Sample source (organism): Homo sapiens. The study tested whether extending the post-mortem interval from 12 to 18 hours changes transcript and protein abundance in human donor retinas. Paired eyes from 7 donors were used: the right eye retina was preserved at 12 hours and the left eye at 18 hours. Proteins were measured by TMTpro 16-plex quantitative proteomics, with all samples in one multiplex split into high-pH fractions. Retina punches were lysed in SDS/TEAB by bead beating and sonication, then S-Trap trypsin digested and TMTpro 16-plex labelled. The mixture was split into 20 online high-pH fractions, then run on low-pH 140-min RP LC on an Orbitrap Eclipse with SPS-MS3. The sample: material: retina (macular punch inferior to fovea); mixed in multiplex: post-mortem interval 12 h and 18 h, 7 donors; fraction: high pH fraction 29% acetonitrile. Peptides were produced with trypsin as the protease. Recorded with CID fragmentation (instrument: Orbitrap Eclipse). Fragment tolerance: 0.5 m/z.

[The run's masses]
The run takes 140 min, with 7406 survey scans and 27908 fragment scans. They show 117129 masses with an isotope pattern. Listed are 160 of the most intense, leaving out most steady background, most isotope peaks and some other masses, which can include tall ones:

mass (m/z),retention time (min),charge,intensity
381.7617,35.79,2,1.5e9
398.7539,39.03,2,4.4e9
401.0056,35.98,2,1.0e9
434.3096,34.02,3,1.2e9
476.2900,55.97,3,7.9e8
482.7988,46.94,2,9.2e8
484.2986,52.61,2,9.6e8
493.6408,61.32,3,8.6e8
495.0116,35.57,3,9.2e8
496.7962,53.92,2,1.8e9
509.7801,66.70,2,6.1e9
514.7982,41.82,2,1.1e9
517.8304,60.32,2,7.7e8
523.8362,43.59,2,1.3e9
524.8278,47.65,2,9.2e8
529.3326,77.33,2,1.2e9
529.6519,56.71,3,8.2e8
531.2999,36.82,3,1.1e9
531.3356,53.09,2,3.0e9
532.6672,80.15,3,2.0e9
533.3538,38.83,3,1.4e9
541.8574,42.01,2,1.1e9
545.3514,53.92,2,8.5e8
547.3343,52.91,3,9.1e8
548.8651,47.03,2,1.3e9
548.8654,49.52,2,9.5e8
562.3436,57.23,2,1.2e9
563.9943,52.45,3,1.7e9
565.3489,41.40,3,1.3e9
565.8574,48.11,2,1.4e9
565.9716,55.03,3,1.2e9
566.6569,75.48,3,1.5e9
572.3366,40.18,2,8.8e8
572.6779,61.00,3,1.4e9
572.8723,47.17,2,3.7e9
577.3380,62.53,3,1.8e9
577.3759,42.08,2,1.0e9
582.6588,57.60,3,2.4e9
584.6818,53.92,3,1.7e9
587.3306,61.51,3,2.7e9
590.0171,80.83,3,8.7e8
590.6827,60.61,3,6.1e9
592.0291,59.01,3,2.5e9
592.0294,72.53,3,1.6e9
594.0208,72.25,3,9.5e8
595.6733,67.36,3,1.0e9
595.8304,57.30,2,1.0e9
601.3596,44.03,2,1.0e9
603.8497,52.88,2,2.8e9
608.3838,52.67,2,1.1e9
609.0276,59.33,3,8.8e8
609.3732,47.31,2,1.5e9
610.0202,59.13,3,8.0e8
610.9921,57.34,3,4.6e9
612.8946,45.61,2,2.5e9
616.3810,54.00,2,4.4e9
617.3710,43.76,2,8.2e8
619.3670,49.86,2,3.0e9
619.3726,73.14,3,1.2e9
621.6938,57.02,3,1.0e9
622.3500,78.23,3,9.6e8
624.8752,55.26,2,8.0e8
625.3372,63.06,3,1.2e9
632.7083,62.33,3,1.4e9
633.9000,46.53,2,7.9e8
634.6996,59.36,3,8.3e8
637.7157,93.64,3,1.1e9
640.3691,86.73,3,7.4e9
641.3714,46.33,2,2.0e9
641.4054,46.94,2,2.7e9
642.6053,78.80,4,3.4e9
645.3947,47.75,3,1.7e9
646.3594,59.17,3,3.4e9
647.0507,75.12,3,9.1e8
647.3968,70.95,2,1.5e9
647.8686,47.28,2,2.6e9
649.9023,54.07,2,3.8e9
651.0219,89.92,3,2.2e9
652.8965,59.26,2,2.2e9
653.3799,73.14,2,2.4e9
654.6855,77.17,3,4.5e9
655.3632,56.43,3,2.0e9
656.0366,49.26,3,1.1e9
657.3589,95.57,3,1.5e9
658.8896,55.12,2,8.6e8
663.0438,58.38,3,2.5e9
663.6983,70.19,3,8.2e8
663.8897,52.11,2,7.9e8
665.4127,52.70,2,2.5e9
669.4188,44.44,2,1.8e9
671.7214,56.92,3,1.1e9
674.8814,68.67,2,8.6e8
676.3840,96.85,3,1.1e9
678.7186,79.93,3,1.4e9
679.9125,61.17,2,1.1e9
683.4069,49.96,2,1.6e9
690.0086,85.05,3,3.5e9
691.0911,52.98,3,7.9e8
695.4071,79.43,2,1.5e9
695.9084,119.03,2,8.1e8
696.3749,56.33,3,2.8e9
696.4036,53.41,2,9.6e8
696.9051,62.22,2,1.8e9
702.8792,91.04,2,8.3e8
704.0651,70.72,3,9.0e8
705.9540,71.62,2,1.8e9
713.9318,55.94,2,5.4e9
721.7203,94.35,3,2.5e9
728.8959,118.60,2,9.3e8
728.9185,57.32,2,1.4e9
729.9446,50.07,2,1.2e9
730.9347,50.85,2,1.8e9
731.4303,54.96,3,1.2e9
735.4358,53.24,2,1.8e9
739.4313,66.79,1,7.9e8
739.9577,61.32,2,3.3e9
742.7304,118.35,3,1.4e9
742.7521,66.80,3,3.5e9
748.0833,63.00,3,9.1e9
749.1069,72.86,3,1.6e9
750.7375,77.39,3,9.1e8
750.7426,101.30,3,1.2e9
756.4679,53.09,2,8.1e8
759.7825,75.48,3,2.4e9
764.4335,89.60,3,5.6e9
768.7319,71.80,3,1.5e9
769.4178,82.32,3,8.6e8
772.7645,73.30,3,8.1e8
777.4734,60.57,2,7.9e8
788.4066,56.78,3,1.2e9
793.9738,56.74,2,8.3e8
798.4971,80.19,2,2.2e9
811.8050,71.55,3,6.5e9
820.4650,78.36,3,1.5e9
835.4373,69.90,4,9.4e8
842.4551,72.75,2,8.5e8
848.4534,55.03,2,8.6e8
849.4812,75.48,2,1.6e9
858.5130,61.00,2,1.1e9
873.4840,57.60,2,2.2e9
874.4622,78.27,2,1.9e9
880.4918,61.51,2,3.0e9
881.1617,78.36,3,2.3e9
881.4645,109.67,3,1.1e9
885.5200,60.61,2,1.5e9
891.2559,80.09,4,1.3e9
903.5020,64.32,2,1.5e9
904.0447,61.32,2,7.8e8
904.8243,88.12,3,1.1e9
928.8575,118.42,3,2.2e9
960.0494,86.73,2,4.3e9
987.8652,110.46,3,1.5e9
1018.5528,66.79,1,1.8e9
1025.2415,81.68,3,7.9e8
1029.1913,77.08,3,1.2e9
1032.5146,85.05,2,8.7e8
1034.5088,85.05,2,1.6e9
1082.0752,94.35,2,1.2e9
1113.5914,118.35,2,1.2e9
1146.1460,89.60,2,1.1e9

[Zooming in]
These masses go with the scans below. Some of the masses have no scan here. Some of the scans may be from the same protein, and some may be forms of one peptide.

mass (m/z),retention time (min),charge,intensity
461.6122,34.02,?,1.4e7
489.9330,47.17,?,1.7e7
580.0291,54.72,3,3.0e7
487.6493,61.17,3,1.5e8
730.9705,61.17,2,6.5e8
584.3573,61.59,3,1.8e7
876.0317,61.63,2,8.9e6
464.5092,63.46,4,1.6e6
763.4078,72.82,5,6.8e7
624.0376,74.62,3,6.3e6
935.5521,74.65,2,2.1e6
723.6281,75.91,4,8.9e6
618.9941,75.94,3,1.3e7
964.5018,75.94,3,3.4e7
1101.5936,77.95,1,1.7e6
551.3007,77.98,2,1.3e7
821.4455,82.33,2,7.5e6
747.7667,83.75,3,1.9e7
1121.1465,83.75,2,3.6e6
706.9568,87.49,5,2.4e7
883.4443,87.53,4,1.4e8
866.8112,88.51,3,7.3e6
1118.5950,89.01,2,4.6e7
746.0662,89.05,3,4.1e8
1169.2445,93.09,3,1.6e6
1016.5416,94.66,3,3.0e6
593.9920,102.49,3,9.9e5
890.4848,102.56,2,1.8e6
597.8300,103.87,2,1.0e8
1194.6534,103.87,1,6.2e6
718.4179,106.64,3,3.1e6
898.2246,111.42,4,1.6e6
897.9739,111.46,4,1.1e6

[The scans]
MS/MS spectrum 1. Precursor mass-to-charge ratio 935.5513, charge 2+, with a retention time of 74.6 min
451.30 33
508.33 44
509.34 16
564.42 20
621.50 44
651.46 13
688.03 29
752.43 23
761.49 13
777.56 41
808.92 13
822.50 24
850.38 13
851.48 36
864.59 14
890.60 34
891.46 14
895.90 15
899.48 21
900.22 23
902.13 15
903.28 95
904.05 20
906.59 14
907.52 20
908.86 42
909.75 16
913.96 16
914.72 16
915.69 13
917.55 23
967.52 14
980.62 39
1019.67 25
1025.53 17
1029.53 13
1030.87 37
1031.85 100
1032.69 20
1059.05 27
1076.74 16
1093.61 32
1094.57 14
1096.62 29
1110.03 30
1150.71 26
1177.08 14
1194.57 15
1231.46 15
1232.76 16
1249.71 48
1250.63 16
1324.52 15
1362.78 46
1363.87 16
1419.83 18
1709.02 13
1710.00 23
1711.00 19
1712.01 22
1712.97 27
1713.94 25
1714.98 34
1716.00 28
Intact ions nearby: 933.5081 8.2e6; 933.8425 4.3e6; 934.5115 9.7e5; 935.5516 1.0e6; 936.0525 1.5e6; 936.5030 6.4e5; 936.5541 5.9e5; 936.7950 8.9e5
Potential peptides:
#1 [+304.2071]-GFENVELGVIGK[+304.2071] [0.99]
Assignments:
y1 451.30
y2 508.33
b2 509.34
y3 621.50
b4 752.43
y5 777.56
b5 851.48
y6 890.60
y6 iso1 891.46
b6 980.62
y7 1019.67
b7 1093.61
b7 iso1 1094.57
b8 1150.71
y9 1232.76
b9 1249.71
b9 iso1 1250.63
b10 1362.78
b10 iso1 1363.87
b11 1419.83

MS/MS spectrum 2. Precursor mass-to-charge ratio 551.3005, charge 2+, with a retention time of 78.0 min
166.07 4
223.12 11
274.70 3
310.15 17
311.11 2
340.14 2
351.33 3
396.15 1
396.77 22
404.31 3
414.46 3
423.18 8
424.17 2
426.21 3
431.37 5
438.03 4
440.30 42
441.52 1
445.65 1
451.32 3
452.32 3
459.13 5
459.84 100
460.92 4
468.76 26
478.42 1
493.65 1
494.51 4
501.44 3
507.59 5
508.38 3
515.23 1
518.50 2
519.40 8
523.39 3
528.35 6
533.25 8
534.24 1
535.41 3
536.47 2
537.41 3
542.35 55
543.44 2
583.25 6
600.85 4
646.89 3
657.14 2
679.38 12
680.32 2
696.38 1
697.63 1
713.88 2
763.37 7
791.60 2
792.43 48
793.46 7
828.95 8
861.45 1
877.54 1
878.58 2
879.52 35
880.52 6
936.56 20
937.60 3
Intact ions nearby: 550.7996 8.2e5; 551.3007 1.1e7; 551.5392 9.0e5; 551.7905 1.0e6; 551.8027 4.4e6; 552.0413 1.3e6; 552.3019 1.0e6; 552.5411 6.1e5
Potential peptides:
#1 [+304.2071]-TLC[+57.0215]LSGF [0.99]
Assignments:
y1 166.07
y2 223.12
y3 310.15
y4 423.18
y4 iso1 424.17
b2-H2O 501.44
b2 519.40
p-H2O²⁺ 542.35
y5 583.25
b3 679.38
b3 iso1 680.32
b4 792.43
b4 iso1 793.46
b5 879.52
b5 iso1 880.52
b6 936.56
b6 iso1 937.60

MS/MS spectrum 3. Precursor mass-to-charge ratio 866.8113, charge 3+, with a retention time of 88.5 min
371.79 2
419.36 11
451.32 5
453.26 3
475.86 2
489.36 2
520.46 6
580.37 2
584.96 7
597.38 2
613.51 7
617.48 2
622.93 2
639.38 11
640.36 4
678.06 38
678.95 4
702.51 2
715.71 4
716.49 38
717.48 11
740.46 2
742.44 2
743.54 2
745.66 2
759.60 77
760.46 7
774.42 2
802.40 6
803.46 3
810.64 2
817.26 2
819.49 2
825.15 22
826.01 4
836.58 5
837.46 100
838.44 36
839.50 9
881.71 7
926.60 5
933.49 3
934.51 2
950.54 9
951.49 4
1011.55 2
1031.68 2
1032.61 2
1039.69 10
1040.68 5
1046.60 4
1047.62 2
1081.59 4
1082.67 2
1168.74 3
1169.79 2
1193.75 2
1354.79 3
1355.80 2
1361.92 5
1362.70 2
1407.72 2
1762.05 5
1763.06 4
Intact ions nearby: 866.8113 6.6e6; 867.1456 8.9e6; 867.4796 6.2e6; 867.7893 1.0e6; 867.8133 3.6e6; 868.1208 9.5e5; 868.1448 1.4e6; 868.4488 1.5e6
Potential peptides:
#1 [+304.2071]-AIGAVPLIQ[+0.9840]GEYMIPC[+57.0215]EK[+304.2071] [0.98]
Assignments:
y4²⁺ 419.36
y1 451.32
y5²⁺ 475.86
b2 489.36
y2 580.37
b9²⁺ 584.96
b10²⁺ 613.51
b4 617.48
b11²⁺ 678.06
b5 716.49
b5 iso1 717.48
b12²⁺ 759.60
b13²⁺ 825.15
y4 837.46
y4 iso1 838.44
b14²⁺ 881.71
b7 926.60
y5 950.54
y5 iso1 951.49
b8 1039.69
b8 iso1 1040.68
y16-H2O²⁺ 1046.60
y6 1081.59
y6 iso1 1082.67
b9 1168.74
b9 iso1 1169.79
b11 1354.79
b11 iso1 1355.80
b14 1762.05
b14 iso1 1763.06

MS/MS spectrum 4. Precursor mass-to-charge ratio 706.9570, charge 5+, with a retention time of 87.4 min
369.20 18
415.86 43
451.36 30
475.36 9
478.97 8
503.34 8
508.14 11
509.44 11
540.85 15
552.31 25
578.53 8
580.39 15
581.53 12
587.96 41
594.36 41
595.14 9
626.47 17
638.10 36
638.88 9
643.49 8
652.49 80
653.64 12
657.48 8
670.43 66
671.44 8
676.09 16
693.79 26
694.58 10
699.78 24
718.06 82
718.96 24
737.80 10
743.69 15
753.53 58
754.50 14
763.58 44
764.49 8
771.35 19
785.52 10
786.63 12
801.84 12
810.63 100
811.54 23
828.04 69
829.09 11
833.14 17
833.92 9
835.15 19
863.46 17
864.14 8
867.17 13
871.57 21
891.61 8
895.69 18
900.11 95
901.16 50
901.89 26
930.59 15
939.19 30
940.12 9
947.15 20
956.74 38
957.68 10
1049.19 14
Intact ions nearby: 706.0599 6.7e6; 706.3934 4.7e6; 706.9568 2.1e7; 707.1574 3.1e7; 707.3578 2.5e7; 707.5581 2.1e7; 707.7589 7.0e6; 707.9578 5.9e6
Potential peptides:
#1 [+304.2071]-K[+304.2071]PDC[+57.0215]DDWESGLNAMEC[+57.0215]ALHLEK[+304.2071] [0.99]
Assignments:
y4²⁺ 415.86
y1 451.36
b3²⁺ 475.36
y11³⁺ 540.85
y12³⁺ 578.53
y2 580.39
y7²⁺ 587.96
y8²⁺ 652.49
b6²⁺ 670.43
y9²⁺ 718.06
y10²⁺ 753.53
b7²⁺ 763.58
y11²⁺ 810.63
b8²⁺ 828.04
y12²⁺ 867.17
b9²⁺ 871.57
y13²⁺ 895.69
b10²⁺ or y20³⁺ 900.11
y14²⁺ 939.19
b11²⁺ 956.74
b13²⁺ 1049.19

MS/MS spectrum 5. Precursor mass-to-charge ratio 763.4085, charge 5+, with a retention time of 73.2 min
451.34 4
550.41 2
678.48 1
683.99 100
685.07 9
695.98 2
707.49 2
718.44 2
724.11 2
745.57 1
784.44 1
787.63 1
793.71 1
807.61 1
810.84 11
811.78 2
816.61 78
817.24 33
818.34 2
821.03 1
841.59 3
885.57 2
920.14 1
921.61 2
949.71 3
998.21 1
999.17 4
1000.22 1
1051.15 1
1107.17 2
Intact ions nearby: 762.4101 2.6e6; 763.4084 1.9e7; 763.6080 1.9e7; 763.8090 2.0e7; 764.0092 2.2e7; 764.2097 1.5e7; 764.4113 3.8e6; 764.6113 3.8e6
Potential peptides:
#1 [+304.2071]-LATDK[+304.2071]NDPHLC[+57.0215]DFIETHYLNEQVK[+304.2071] [0.90]
Assignments:
y1 451.34
y2 550.41
b7²⁺ 683.99
y17-H2O³⁺ or y17-NH3³⁺ 810.84
y17³⁺ 816.61
y15²⁺ 1107.17

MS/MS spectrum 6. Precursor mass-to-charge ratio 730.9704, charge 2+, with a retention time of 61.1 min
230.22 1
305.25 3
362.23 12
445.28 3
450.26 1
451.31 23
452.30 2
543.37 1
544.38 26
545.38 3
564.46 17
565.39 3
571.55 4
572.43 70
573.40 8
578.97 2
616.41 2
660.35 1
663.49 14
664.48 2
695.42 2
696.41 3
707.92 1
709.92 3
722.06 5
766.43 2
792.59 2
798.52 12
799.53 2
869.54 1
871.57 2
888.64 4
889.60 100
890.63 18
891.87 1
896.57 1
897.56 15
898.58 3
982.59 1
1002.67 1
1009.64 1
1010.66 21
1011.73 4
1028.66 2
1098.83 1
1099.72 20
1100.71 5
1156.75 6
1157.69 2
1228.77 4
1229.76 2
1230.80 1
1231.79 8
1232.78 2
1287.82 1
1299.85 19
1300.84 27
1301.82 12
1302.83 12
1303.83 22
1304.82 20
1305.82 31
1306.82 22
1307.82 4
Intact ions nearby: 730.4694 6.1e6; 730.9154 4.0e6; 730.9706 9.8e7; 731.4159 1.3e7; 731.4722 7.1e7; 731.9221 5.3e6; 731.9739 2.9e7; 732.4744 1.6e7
Potential peptides:
#1 [+304.2071]-GPIPEVLK[+304.2071] [0.99]
Assignments:
b1 362.23
y5²⁺ 445.28
y1 451.31
y1 iso1 452.30
a3 544.38
y2 564.46
y2 iso1 565.39
b3 572.43
b3 iso1 573.40
y3 663.49
y3 iso1 664.48
p-H2O²⁺ 722.06
y4 792.59
b5 798.52
b5 iso1 799.53
y5 889.60
y5 iso1 890.63
b6 897.56
b6 iso1 898.58
b7 1010.66
b7 iso1 1011.73
y7 1099.72
y7 iso1 1100.71

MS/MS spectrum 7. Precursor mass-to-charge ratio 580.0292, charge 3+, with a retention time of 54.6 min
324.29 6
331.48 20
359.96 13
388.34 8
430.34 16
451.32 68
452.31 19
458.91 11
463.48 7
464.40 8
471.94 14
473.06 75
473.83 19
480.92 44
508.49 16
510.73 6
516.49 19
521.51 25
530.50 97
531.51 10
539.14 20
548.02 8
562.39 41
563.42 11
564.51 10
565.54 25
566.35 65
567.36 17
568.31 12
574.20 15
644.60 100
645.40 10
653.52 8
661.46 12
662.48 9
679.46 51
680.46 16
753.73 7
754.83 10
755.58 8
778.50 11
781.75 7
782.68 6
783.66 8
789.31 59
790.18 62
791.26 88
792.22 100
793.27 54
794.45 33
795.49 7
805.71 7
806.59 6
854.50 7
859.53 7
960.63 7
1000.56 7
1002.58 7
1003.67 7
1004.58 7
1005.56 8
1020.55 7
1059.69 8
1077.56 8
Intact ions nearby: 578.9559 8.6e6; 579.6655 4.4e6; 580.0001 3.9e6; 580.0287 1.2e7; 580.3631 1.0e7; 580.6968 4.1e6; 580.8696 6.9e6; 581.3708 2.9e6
Potential peptides:
#1 [+304.2071]-RGELVTVLDK[+304.2071] [0.99]
Assignments:
b3²⁺ 324.29
b5²⁺ 430.34
y1 451.32
y1 iso1 452.31
b6-H2O²⁺ 471.94
b6²⁺ 480.92
b7-H2O²⁺ 521.51
b7²⁺ 530.50
y2 566.35
y2 iso1 567.36
p-H2O³⁺ 574.20
b9²⁺ 644.60
y3-H2O 661.46
y3 679.46
y3 iso1 680.46
y4 778.50
b5 859.53
b6 960.63
b7 1059.69

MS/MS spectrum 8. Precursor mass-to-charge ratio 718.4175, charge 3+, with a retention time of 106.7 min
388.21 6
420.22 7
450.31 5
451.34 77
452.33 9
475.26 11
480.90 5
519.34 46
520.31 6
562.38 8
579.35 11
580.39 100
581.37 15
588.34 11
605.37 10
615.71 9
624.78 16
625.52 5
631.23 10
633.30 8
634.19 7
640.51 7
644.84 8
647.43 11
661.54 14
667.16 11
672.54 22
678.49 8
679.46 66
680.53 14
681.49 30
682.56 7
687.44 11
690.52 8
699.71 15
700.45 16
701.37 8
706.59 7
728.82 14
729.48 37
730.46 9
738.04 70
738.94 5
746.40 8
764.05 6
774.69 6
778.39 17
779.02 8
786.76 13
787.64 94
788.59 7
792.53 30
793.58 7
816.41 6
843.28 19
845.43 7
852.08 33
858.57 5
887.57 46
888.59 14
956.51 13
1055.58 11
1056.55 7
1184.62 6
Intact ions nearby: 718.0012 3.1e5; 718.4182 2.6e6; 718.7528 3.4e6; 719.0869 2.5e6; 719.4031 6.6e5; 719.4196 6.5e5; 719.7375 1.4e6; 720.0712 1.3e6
Potential peptides:
#1 [+304.2071]-DVPLGTPLC[+47.9847]IIVEK[+304.2071] [0.90]
Assignments:
b1 420.22
y1 451.34
y1 iso1 452.33
b2 519.34
b2 iso1 520.31
y2-H2O 562.38
y2 580.39
y2 iso1 581.37
a3 588.34
y3-H2O 661.54
b10-H2O²⁺ 672.54
y3 679.46
y3 iso1 680.53
b10²⁺ 681.49
b4 729.48
b4 iso1 730.46
b11²⁺ 738.04
b12²⁺ 787.64
y4 792.53
y4 iso1 793.58
b13²⁺ 852.08
y13-H2O²⁺ 858.57
b6 887.57

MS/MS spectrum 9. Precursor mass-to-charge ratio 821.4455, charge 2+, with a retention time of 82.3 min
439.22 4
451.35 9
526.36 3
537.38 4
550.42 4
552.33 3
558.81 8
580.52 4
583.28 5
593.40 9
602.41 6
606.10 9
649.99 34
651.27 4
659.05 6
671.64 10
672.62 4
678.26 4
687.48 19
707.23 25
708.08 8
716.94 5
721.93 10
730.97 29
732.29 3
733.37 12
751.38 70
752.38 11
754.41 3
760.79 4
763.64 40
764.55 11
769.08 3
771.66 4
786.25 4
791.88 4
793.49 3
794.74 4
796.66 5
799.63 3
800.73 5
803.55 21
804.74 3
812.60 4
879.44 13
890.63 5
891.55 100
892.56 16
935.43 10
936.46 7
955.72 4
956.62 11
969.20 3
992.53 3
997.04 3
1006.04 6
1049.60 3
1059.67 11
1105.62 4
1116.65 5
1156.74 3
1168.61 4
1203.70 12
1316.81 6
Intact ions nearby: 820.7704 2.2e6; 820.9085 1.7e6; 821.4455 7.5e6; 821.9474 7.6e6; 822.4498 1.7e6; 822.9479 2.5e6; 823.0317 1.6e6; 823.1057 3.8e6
Potential peptides:
#1 [+304.2071]-TMLLQPAGSLGSY [0.99]
Assignments:
y4 439.22
y5 526.36
b2 537.38
y6 583.28
y8-H2O 733.37
y8 751.38
y8 iso1 752.38
b4 763.64
b4 iso1 764.55
p-H2O²⁺ 812.60
y9 879.44
b5 891.55
b5 iso1 892.56
y10 992.53
b7 1059.67
y11 1105.62
b8 1116.65
b9 1203.70
b10 1316.81

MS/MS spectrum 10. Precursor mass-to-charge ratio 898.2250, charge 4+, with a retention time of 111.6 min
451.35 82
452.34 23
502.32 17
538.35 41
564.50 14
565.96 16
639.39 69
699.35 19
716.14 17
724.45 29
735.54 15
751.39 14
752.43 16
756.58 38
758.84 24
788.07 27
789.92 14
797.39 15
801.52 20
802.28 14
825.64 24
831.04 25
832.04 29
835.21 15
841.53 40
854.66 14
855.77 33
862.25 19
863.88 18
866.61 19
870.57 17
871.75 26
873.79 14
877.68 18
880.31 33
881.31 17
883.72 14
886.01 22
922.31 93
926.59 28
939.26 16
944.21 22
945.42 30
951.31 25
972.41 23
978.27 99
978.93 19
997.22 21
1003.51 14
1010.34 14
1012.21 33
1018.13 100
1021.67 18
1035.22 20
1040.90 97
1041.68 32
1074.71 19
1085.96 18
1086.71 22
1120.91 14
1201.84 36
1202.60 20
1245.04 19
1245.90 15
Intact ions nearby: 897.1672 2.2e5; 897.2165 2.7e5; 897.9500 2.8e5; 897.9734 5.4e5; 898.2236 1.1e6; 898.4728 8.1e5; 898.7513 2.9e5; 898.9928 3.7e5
Potential peptides:
#1 [+304.2071]-SSSPAPADIAQTVQEDLRTFSWASVTSK[+304.2071] picked at isotope +2 [0.20]
#2 [+304.2071]-SSSPAPADIAQ[+0.9840]TVQEDLRTFSWASVTSK[+304.2071] picked at isotope +1 [0.15]
#3 [+304.2071]-SSSPAPADIAQTVQ[+0.9840]EDLRTFSWASVTSK[+304.2071] picked at isotope +1 [0.10]
#4 none of these [0.55]
The extra dalton could be deamidation or an isotope peak.
Assignments, taking the likeliest candidate:
y1 451.35
y1 iso1 452.34
y2 538.35
y3 639.39
y5 825.64
b18²⁺ 1085.96

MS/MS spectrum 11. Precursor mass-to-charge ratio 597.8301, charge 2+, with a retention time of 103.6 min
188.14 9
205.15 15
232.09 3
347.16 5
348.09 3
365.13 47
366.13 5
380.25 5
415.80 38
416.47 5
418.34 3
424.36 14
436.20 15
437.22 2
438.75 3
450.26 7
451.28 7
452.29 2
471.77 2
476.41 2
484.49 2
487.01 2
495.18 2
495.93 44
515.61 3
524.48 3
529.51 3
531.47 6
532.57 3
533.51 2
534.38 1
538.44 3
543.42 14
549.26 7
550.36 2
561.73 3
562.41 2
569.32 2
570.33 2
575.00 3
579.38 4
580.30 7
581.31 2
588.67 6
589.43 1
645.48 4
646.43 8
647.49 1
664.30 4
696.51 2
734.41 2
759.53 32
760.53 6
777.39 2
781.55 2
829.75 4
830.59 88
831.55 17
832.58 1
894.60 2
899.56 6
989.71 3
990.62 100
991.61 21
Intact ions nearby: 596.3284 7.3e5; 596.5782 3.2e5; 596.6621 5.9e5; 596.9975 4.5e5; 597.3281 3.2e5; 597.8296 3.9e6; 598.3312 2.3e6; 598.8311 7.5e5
Potential peptides:
#1 [+304.2071]-LLDIAC[+57.0215]W [0.99]
Assignments:
y1-NH3 188.14
y1 205.15
y2-H2O 347.16
y2 365.13
y2 iso1 366.13
b1 418.34
y3 436.20
y3 iso1 437.22
b2 531.47
b2 iso1 532.57
y4 549.26
y4 iso1 550.36
b3 646.43
b3 iso1 647.49
y5 664.30
b4 759.53
b4 iso1 760.53
y6 777.39
b5 830.59
b5 iso1 831.55
b6 990.62
b6 iso1 991.61

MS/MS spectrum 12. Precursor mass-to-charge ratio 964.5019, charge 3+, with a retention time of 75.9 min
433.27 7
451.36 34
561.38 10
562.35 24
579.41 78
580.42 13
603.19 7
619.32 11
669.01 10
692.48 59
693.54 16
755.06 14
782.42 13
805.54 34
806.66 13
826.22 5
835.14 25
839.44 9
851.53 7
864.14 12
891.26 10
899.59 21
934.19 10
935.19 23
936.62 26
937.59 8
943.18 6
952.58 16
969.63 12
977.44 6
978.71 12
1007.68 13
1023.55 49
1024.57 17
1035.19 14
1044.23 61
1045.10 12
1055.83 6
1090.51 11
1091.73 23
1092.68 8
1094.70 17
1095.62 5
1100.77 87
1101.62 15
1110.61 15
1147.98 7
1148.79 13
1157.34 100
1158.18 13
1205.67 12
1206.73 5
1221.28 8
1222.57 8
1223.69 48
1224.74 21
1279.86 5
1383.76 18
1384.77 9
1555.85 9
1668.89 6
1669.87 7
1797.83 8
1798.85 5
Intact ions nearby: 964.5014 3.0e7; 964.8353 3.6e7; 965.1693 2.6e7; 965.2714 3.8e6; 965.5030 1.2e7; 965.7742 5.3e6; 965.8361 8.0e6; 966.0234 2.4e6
Potential peptides:
#1 [+304.2071]-QGEYGLASIC[+57.0215]N[+0.9840]GGGGASAMLIQK[+304.2071] [0.95]
Assignments:
b1 433.27
y1 451.36
y2-H2O 561.38
y2-NH3 562.35
y2 579.41
y2 iso1 580.42
b3 619.32
y11²⁺ 669.01
y3 692.48
y3 iso1 693.54
y13²⁺ 755.06
b4 782.42
y4 805.54
y4 iso1 806.66
y14²⁺ 835.14
b5 839.44
b15²⁺ 864.14
b16²⁺ 899.59
b17-H2O²⁺ 934.19
y16²⁺ 935.19
y5 936.62
y5 iso1 937.59
b17²⁺ 943.18
b6 952.58
b18-H2O²⁺ 969.63
b18²⁺ 978.71
y6 1007.68
b7 1023.55
b7 iso1 1024.57
b19-H2O²⁺ 1035.19
b19²⁺ 1044.23
y19²⁺ 1055.83
b20-H2O²⁺ 1091.73
y7 1094.70
y7 iso1 1095.62
b20²⁺ 1100.77
b8 1110.61
b21-H2O²⁺ 1147.98
b21²⁺ 1157.34
b9-H2O or y9-NH3 1205.67
b22²⁺ or y22-H2O²⁺ 1221.28
b9 1223.69
b9 iso1 1224.74
y10 1279.86
b10 1383.76
b10 iso1 1384.77
b12 1555.85
y14 1668.89
b14 1669.87
b16 1797.83
b16 iso1 1798.85

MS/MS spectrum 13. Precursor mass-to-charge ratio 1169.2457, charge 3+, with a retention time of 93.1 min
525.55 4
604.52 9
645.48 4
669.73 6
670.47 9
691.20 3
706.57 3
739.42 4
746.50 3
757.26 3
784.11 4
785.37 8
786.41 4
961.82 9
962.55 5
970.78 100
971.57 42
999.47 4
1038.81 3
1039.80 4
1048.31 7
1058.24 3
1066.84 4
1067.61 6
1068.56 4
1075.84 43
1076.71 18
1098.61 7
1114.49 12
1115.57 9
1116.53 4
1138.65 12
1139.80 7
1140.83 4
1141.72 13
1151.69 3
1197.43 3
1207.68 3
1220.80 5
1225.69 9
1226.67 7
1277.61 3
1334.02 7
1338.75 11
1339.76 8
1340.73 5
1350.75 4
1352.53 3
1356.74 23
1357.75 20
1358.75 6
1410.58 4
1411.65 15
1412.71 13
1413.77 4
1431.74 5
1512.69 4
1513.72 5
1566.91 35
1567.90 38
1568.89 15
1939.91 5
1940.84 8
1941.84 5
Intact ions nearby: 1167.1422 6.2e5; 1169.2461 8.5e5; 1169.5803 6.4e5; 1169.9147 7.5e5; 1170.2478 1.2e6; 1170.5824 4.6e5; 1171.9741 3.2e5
Potential peptides:
#1 [+304.2071]-QVLTSSFASMPLPGSGETPTVDTIDSYMNR [0.90]
Assignments:
b3 645.48
y5 670.47
y12²⁺ 706.57
b4 746.50
y6 785.37
y6 iso1 786.41
y18-H2O²⁺ or y18-NH3²⁺ 961.82
y18²⁺ 970.78
y8 999.47
b7 1067.61
b7 iso1 1068.56
y20²⁺ 1075.84
y9 1114.49
y9 iso1 1115.57
b8 1138.65
b8 iso1 1139.80
b9-H2O 1207.68
b9 1225.69
b9 iso1 1226.67
b10-H2O 1338.75
b10 1356.74
b10 iso1 1357.75
y12 1411.65
y12 iso1 1412.71
y13 1512.69
b12 1566.91
b12 iso1 1567.90
y18 1939.91
y18 iso1 1940.84

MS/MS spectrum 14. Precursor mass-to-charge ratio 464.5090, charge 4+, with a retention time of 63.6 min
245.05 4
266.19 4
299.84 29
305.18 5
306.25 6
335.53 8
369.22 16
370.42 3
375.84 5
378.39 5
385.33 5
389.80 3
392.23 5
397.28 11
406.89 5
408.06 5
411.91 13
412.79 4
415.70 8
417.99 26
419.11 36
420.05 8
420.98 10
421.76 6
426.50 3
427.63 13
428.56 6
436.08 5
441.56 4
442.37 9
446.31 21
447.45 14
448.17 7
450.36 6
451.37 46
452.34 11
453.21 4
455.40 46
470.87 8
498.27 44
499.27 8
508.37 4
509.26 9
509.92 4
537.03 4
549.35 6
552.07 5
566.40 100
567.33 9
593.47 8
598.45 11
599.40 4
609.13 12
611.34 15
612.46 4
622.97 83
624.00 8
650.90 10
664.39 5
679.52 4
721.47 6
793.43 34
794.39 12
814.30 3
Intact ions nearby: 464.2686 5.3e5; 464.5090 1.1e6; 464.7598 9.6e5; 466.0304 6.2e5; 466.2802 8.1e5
Potential peptides:
#1 [+304.2071]-HLDLAYNLLEGHR [0.99]
Assignments:
y3 369.22
b5²⁺ 427.63
b1 442.37
y4 498.27
y4 iso1 499.27
b6²⁺ 509.26
b7²⁺ 566.40
y5 611.34
y5 iso1 612.46
b8²⁺ 622.97
y11²⁺ 650.90

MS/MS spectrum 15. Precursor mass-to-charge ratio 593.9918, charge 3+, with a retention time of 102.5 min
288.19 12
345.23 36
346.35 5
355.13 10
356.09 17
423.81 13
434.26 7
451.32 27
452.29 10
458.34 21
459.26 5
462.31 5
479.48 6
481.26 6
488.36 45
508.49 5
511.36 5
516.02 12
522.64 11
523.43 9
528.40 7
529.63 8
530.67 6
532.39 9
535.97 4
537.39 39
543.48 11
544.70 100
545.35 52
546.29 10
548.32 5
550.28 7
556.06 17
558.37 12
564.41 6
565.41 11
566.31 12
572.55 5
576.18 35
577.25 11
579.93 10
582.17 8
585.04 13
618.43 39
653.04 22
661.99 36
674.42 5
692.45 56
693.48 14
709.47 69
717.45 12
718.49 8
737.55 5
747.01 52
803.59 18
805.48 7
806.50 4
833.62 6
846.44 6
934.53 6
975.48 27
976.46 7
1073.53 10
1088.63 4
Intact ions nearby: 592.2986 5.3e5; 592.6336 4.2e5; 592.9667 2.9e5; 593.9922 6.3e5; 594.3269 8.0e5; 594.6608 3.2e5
Potential peptides:
#1 [+304.2071]-EPWEELFSIGLR [0.99]
Assignments:
y2 288.19
y3 345.23
b4²⁺ 423.81
b1 434.26
y4 458.34
y4 iso1 459.26
b5²⁺ 488.36
y5-NH3 528.40
y9²⁺ 532.39
b6-H2O²⁺ 535.97
b6²⁺ 544.70
y5 545.35
y5 iso1 546.29
b7²⁺ 618.43
b8-H2O²⁺ 653.04
b8²⁺ 661.99
y6 692.45
y6 iso1 693.48
b9-H2O²⁺ 709.47
b3 717.45
b10²⁺ 747.01
b11²⁺ 803.59
y7 805.48
y7 iso1 806.50
b4 846.44
y8 934.53
b5 975.48
b5 iso1 976.46
b6 1088.63

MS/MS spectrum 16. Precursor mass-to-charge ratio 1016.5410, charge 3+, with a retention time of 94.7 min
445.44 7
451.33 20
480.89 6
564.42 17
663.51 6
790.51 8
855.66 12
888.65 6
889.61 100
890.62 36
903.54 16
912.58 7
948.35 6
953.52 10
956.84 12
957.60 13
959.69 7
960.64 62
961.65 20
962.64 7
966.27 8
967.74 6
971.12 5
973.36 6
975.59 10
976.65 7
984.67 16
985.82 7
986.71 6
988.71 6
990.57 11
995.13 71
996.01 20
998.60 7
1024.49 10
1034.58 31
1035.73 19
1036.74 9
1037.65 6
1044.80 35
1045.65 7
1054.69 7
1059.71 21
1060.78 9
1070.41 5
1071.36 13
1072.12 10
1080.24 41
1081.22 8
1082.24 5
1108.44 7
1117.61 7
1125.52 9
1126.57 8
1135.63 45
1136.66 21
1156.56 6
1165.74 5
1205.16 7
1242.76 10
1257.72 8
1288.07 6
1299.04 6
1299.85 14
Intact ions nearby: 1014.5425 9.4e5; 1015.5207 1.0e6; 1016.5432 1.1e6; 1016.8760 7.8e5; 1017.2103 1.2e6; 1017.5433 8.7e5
Potential peptides:
#1 [+304.2071]-AEN[+0.9840]GLLMTPC[+57.0215]YTANFVAPEVLK[+304.2071] [0.85]
#2 none of these [0.15]
Assignments:
y5²⁺ 445.44
y1 451.33
y6²⁺ 480.89
y2 564.42
y3 663.51
b5 790.51
b13-H2O²⁺ 855.66
y5 889.61
y5 iso1 890.62
b6 903.54
b14-H2O²⁺ 912.58
y6 960.64
y6 iso1 961.65
b15²⁺ 995.13
y15-H2O²⁺ 998.60
b7 1034.58
b7 iso1 1035.73
b16²⁺ 1044.80
y7 1059.71
y7 iso1 1060.78
b17²⁺ 1080.24
b8-H2O 1117.61
b8 1135.63
b8 iso1 1136.66
b20²⁺ 1242.76

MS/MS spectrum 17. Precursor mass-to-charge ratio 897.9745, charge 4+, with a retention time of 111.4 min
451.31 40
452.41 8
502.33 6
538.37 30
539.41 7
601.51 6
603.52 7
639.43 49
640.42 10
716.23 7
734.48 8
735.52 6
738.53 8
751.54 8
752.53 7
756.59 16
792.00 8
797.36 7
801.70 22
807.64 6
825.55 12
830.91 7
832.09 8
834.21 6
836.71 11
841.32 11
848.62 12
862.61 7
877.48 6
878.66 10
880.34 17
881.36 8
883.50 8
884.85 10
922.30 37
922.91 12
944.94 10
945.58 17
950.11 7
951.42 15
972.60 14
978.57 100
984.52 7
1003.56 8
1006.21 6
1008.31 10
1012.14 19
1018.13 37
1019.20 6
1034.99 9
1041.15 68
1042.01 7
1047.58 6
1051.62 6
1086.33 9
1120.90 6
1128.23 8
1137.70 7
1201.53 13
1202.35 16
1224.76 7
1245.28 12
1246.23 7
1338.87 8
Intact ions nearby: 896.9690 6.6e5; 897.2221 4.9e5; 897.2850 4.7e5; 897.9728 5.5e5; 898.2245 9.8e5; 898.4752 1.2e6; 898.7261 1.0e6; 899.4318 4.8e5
Potential peptides:
#1 [+304.2071]-SSSPAPADIAQTVQEDLR[+0.9840]TFSWASVTSK[+304.2071] [0.35]
#2 none of these [0.65]
Assignments:
y1 451.31
y1 iso1 452.41
y2 538.37
y2 iso1 539.41
y3 639.43
y3 iso1 640.42
b5 734.48
y4 738.53
y5 825.55
b16²⁺ 951.42
b17²⁺ 1008.31
b19-H2O²⁺ 1128.23
b10 or b20-H2O²⁺ 1201.53
b21-H2O²⁺ 1245.28

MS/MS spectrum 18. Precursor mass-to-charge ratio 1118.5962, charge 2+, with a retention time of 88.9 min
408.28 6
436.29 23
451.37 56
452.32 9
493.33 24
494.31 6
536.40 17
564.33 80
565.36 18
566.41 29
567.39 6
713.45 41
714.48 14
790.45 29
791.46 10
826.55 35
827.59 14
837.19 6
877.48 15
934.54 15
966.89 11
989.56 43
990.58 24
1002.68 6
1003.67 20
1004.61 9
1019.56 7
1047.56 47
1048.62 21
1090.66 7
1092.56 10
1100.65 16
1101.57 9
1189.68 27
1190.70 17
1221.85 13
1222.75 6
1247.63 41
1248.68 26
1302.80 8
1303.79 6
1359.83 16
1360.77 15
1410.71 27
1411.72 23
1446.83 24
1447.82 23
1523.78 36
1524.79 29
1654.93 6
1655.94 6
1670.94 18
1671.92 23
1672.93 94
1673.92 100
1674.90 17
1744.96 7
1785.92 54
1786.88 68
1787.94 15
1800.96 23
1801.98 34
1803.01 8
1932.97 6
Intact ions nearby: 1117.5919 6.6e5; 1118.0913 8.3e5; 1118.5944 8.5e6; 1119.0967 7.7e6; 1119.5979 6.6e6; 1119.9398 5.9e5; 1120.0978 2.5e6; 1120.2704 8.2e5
Potential peptides:
#1 [+304.2071]-MGAPESGLAEYLFDK[+304.2071] [0.99]
Assignments:
a1 408.28
b1 436.29
y1 451.37
y1 iso1 452.32
b2 493.33
b2 iso1 494.31
a3 536.40
b3 564.33
b3 iso1 565.36
y2 566.41
y2 iso1 567.39
y3 713.45
y3 iso1 714.48
b5 790.45
b5 iso1 791.46
y4 826.55
y4 iso1 827.59
y12²⁺ 837.19
b6 877.48
b7 934.54
y5 989.56
y5 iso1 990.58
a8 1019.56
b8 1047.56
b8 iso1 1048.62
a9 1090.66
b9-H2O or y6-H2O 1100.65
y7 1189.68
y7 iso1 1190.70
b10 1247.63
b10 iso1 1248.68
y8 1302.80
y8 iso1 1303.79
y9 1359.83
y9 iso1 1360.77
b11 1410.71
b11 iso1 1411.72
y10 1446.83
y10 iso1 1447.82
b12 1523.78
b12 iso1 1524.79
y12-H2O 1654.93
b13 1670.94
b13 iso1 1671.92
y12 1672.93
y12 iso1 1673.92
b14 1785.92
b14 iso1 1786.88
y14 1800.96

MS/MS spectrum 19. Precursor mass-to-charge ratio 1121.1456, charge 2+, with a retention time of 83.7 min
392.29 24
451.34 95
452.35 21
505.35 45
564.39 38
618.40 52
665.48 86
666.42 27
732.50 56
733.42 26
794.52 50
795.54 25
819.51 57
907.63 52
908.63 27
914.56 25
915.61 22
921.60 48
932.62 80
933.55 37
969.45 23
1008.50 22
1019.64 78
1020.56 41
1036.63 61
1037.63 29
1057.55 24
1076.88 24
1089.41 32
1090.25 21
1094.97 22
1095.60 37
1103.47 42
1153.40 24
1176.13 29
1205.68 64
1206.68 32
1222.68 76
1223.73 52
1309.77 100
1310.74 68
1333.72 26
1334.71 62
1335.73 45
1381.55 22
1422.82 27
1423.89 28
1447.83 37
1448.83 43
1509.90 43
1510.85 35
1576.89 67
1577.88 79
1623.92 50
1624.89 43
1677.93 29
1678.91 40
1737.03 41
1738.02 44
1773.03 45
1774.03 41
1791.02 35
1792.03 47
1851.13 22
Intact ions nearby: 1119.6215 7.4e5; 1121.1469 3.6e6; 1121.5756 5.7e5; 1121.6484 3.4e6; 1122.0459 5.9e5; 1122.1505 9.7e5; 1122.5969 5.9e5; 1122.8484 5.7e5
Potential peptides:
#1 [+304.2071]-SILNSLSGEELETLK[+304.2071] [0.99]
Assignments:
b1 392.29
y1 451.34
y1 iso1 452.35
b2 505.35
y2 564.39
b3 618.40
y3 665.48
y3 iso1 666.42
b4 732.50
b4 iso1 733.42
y4 794.52
y4 iso1 795.54
b5 819.51
y5 907.63
y5 iso1 908.63
b6-H2O 914.56
b6 932.62
b6 iso1 933.55
b7 1019.64
b7 iso1 1020.56
y6 1036.63
y6 iso1 1037.63
b9 1205.68
b9 iso1 1206.68
y8 1222.68
y8 iso1 1223.73
y9 1309.77
y9 iso1 1310.74
b10 1334.71
b10 iso1 1335.73
y10 1422.82
y10 iso1 1423.89
b11 1447.83
y11 1509.90
y11 iso1 1510.85
b12 1576.89
b12 iso1 1577.88
y12 1623.92
y12 iso1 1624.89
b13 1677.93
y13 1737.03
y13 iso1 1738.02
b14-H2O 1773.03
b14-H2O iso1 1774.03
b14 1791.02
b14 iso1 1792.03

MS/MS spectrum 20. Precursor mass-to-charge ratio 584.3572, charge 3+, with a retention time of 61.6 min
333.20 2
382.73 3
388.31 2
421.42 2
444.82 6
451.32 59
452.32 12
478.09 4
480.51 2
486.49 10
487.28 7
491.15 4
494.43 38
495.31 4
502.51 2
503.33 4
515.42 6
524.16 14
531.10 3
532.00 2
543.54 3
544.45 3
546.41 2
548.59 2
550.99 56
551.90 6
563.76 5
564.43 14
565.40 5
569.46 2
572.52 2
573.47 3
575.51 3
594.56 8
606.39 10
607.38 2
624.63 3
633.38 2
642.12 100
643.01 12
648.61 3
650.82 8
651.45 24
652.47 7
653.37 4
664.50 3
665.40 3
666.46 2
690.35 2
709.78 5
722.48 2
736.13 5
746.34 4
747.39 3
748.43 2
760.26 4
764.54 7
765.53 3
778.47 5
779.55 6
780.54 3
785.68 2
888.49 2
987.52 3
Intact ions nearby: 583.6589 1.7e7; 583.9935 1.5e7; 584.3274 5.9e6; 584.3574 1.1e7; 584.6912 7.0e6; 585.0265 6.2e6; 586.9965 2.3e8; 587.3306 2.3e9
Potential peptides:
#1 [+304.2071]-DSVPQGVISLK[+304.2071] [0.99]
Assignments:
y1 451.32
y1 iso1 452.32
b7²⁺ 494.43
b8²⁺ 550.99
y2 564.43
y2 iso1 565.40
y8²⁺ 573.47
b3 606.39
b3 iso1 607.38
b10-H2O²⁺ 642.12
y3 651.45
y3 iso1 652.47
y4 764.54
y4 iso1 765.53
b6 888.49
b7 987.52

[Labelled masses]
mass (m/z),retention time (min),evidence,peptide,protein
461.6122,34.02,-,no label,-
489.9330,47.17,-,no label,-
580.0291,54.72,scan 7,[+304.2071]-RGELVTVLDK[+304.2071],SLC27A6
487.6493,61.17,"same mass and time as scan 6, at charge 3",[+304.2071]-GPIPEVLK[+304.2071],CTSD
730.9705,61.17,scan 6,[+304.2071]-GPIPEVLK[+304.2071],CTSD
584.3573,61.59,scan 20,[+304.2071]-DSVPQGVISLK[+304.2071],SLC27A6
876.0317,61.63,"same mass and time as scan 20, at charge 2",[+304.2071]-DSVPQGVISLK[+304.2071],SLC27A6
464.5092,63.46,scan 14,[+304.2071]-HLDLAYNLLEGHR,STK11IP
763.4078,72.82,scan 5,[+304.2071]-LATDK[+304.2071]NDPHLC[+57.0215]DFIETHYLNEQVK[+304.2071],FTH1
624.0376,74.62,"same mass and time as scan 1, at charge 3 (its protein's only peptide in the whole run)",[+304.2071]-GFENVELGVIGK[+304.2071],FAM177A1 (rests on one peptide)
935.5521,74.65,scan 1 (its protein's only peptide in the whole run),[+304.2071]-GFENVELGVIGK[+304.2071],FAM177A1 (rests on one peptide)
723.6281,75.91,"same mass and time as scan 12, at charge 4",[+304.2071]-QGEYGLASIC[+57.0215]N[+0.9840]GGGGASAMLIQK[+304.2071],ACAT1
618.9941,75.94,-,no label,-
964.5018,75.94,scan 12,[+304.2071]-QGEYGLASIC[+57.0215]N[+0.9840]GGGGASAMLIQK[+304.2071],ACAT1
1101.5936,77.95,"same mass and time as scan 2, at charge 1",[+304.2071]-TLC[+57.0215]LSGF,CTSD
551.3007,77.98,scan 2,[+304.2071]-TLC[+57.0215]LSGF,CTSD
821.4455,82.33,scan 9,[+304.2071]-TMLLQPAGSLGSY,PTGDS
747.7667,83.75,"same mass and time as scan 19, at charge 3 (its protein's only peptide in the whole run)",[+304.2071]-SILNSLSGEELETLK[+304.2071],FAM114A2 (rests on one peptide)
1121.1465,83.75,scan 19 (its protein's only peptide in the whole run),[+304.2071]-SILNSLSGEELETLK[+304.2071],FAM114A2 (rests on one peptide)
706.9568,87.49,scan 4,[+304.2071]-K[+304.2071]PDC[+57.0215]DDWESGLNAMEC[+57.0215]ALHLEK[+304.2071],FTH1
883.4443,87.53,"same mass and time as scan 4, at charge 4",[+304.2071]-K[+304.2071]PDC[+57.0215]DDWESGLNAMEC[+57.0215]ALHLEK[+304.2071],FTH1
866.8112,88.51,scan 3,[+304.2071]-AIGAVPLIQ[+0.9840]GEYMIPC[+57.0215]EK[+304.2071],CTSD
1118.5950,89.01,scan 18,[+304.2071]-MGAPESGLAEYLFDK[+304.2071],FTH1
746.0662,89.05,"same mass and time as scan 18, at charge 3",[+304.2071]-MGAPESGLAEYLFDK[+304.2071],FTH1
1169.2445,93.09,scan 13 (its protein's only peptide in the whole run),[+304.2071]-QVLTSSFASMPLPGSGETPTVDTIDSYMNR,HMG20A (rests on one peptide)
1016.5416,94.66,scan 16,[+304.2071]-AEN[+0.9840]GLLMTPC[+57.0215]YTANFVAPEVLK[+304.2071],RPS6KA3 (or a close relative)
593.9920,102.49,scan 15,[+304.2071]-EPWEELFSIGLR,STK11IP
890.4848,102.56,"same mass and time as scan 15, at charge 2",[+304.2071]-EPWEELFSIGLR,STK11IP
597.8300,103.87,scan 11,[+304.2071]-LLDIAC[+57.0215]W,CTSD
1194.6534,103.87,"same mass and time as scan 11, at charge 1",[+304.2071]-LLDIAC[+57.0215]W,CTSD
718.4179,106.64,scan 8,[+304.2071]-DVPLGTPLC[+47.9847]IIVEK[+304.2071],DLAT
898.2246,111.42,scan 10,[+304.2071]-SSSPAPADIAQTVQEDLRTFSWASVTSK[+304.2071] picked at isotope +2 (only a guess),"G3BP1, if the peptide is right"
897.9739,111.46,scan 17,[+304.2071]-SSSPAPADIAQTVQEDLR[+0.9840]TFSWASVTSK[+304.2071] (only a guess),"G3BP1, if the peptide is right"

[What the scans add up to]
- Scans 2, 3, 6 and 11: 4 peptides of Cathepsin D (CTSD, P07339). These scans cover residues 65-72, 112-118, 314-331 and 364-370 of its 412 residues.
- Scans 4, 5 and 18: 3 peptides of Ferritin heavy chain (FTH1, P02794). These scans cover residues 88-109, 121-144 and 159-173 of its 183 residues.
- Scans 7 and 20: 2 peptides of Long-chain fatty acid transport protein 6 (SLC27A6, Q9Y2P4). These scans cover residues 50-59 and 184-194 of its 619 residues.
- Scans 14 and 15: 2 peptides of Serine/threonine-protein kinase 11-interacting protein (STK11IP, Q8N1F8). These scans cover residues 258-270 and 1066-1077 of its 1088 residues.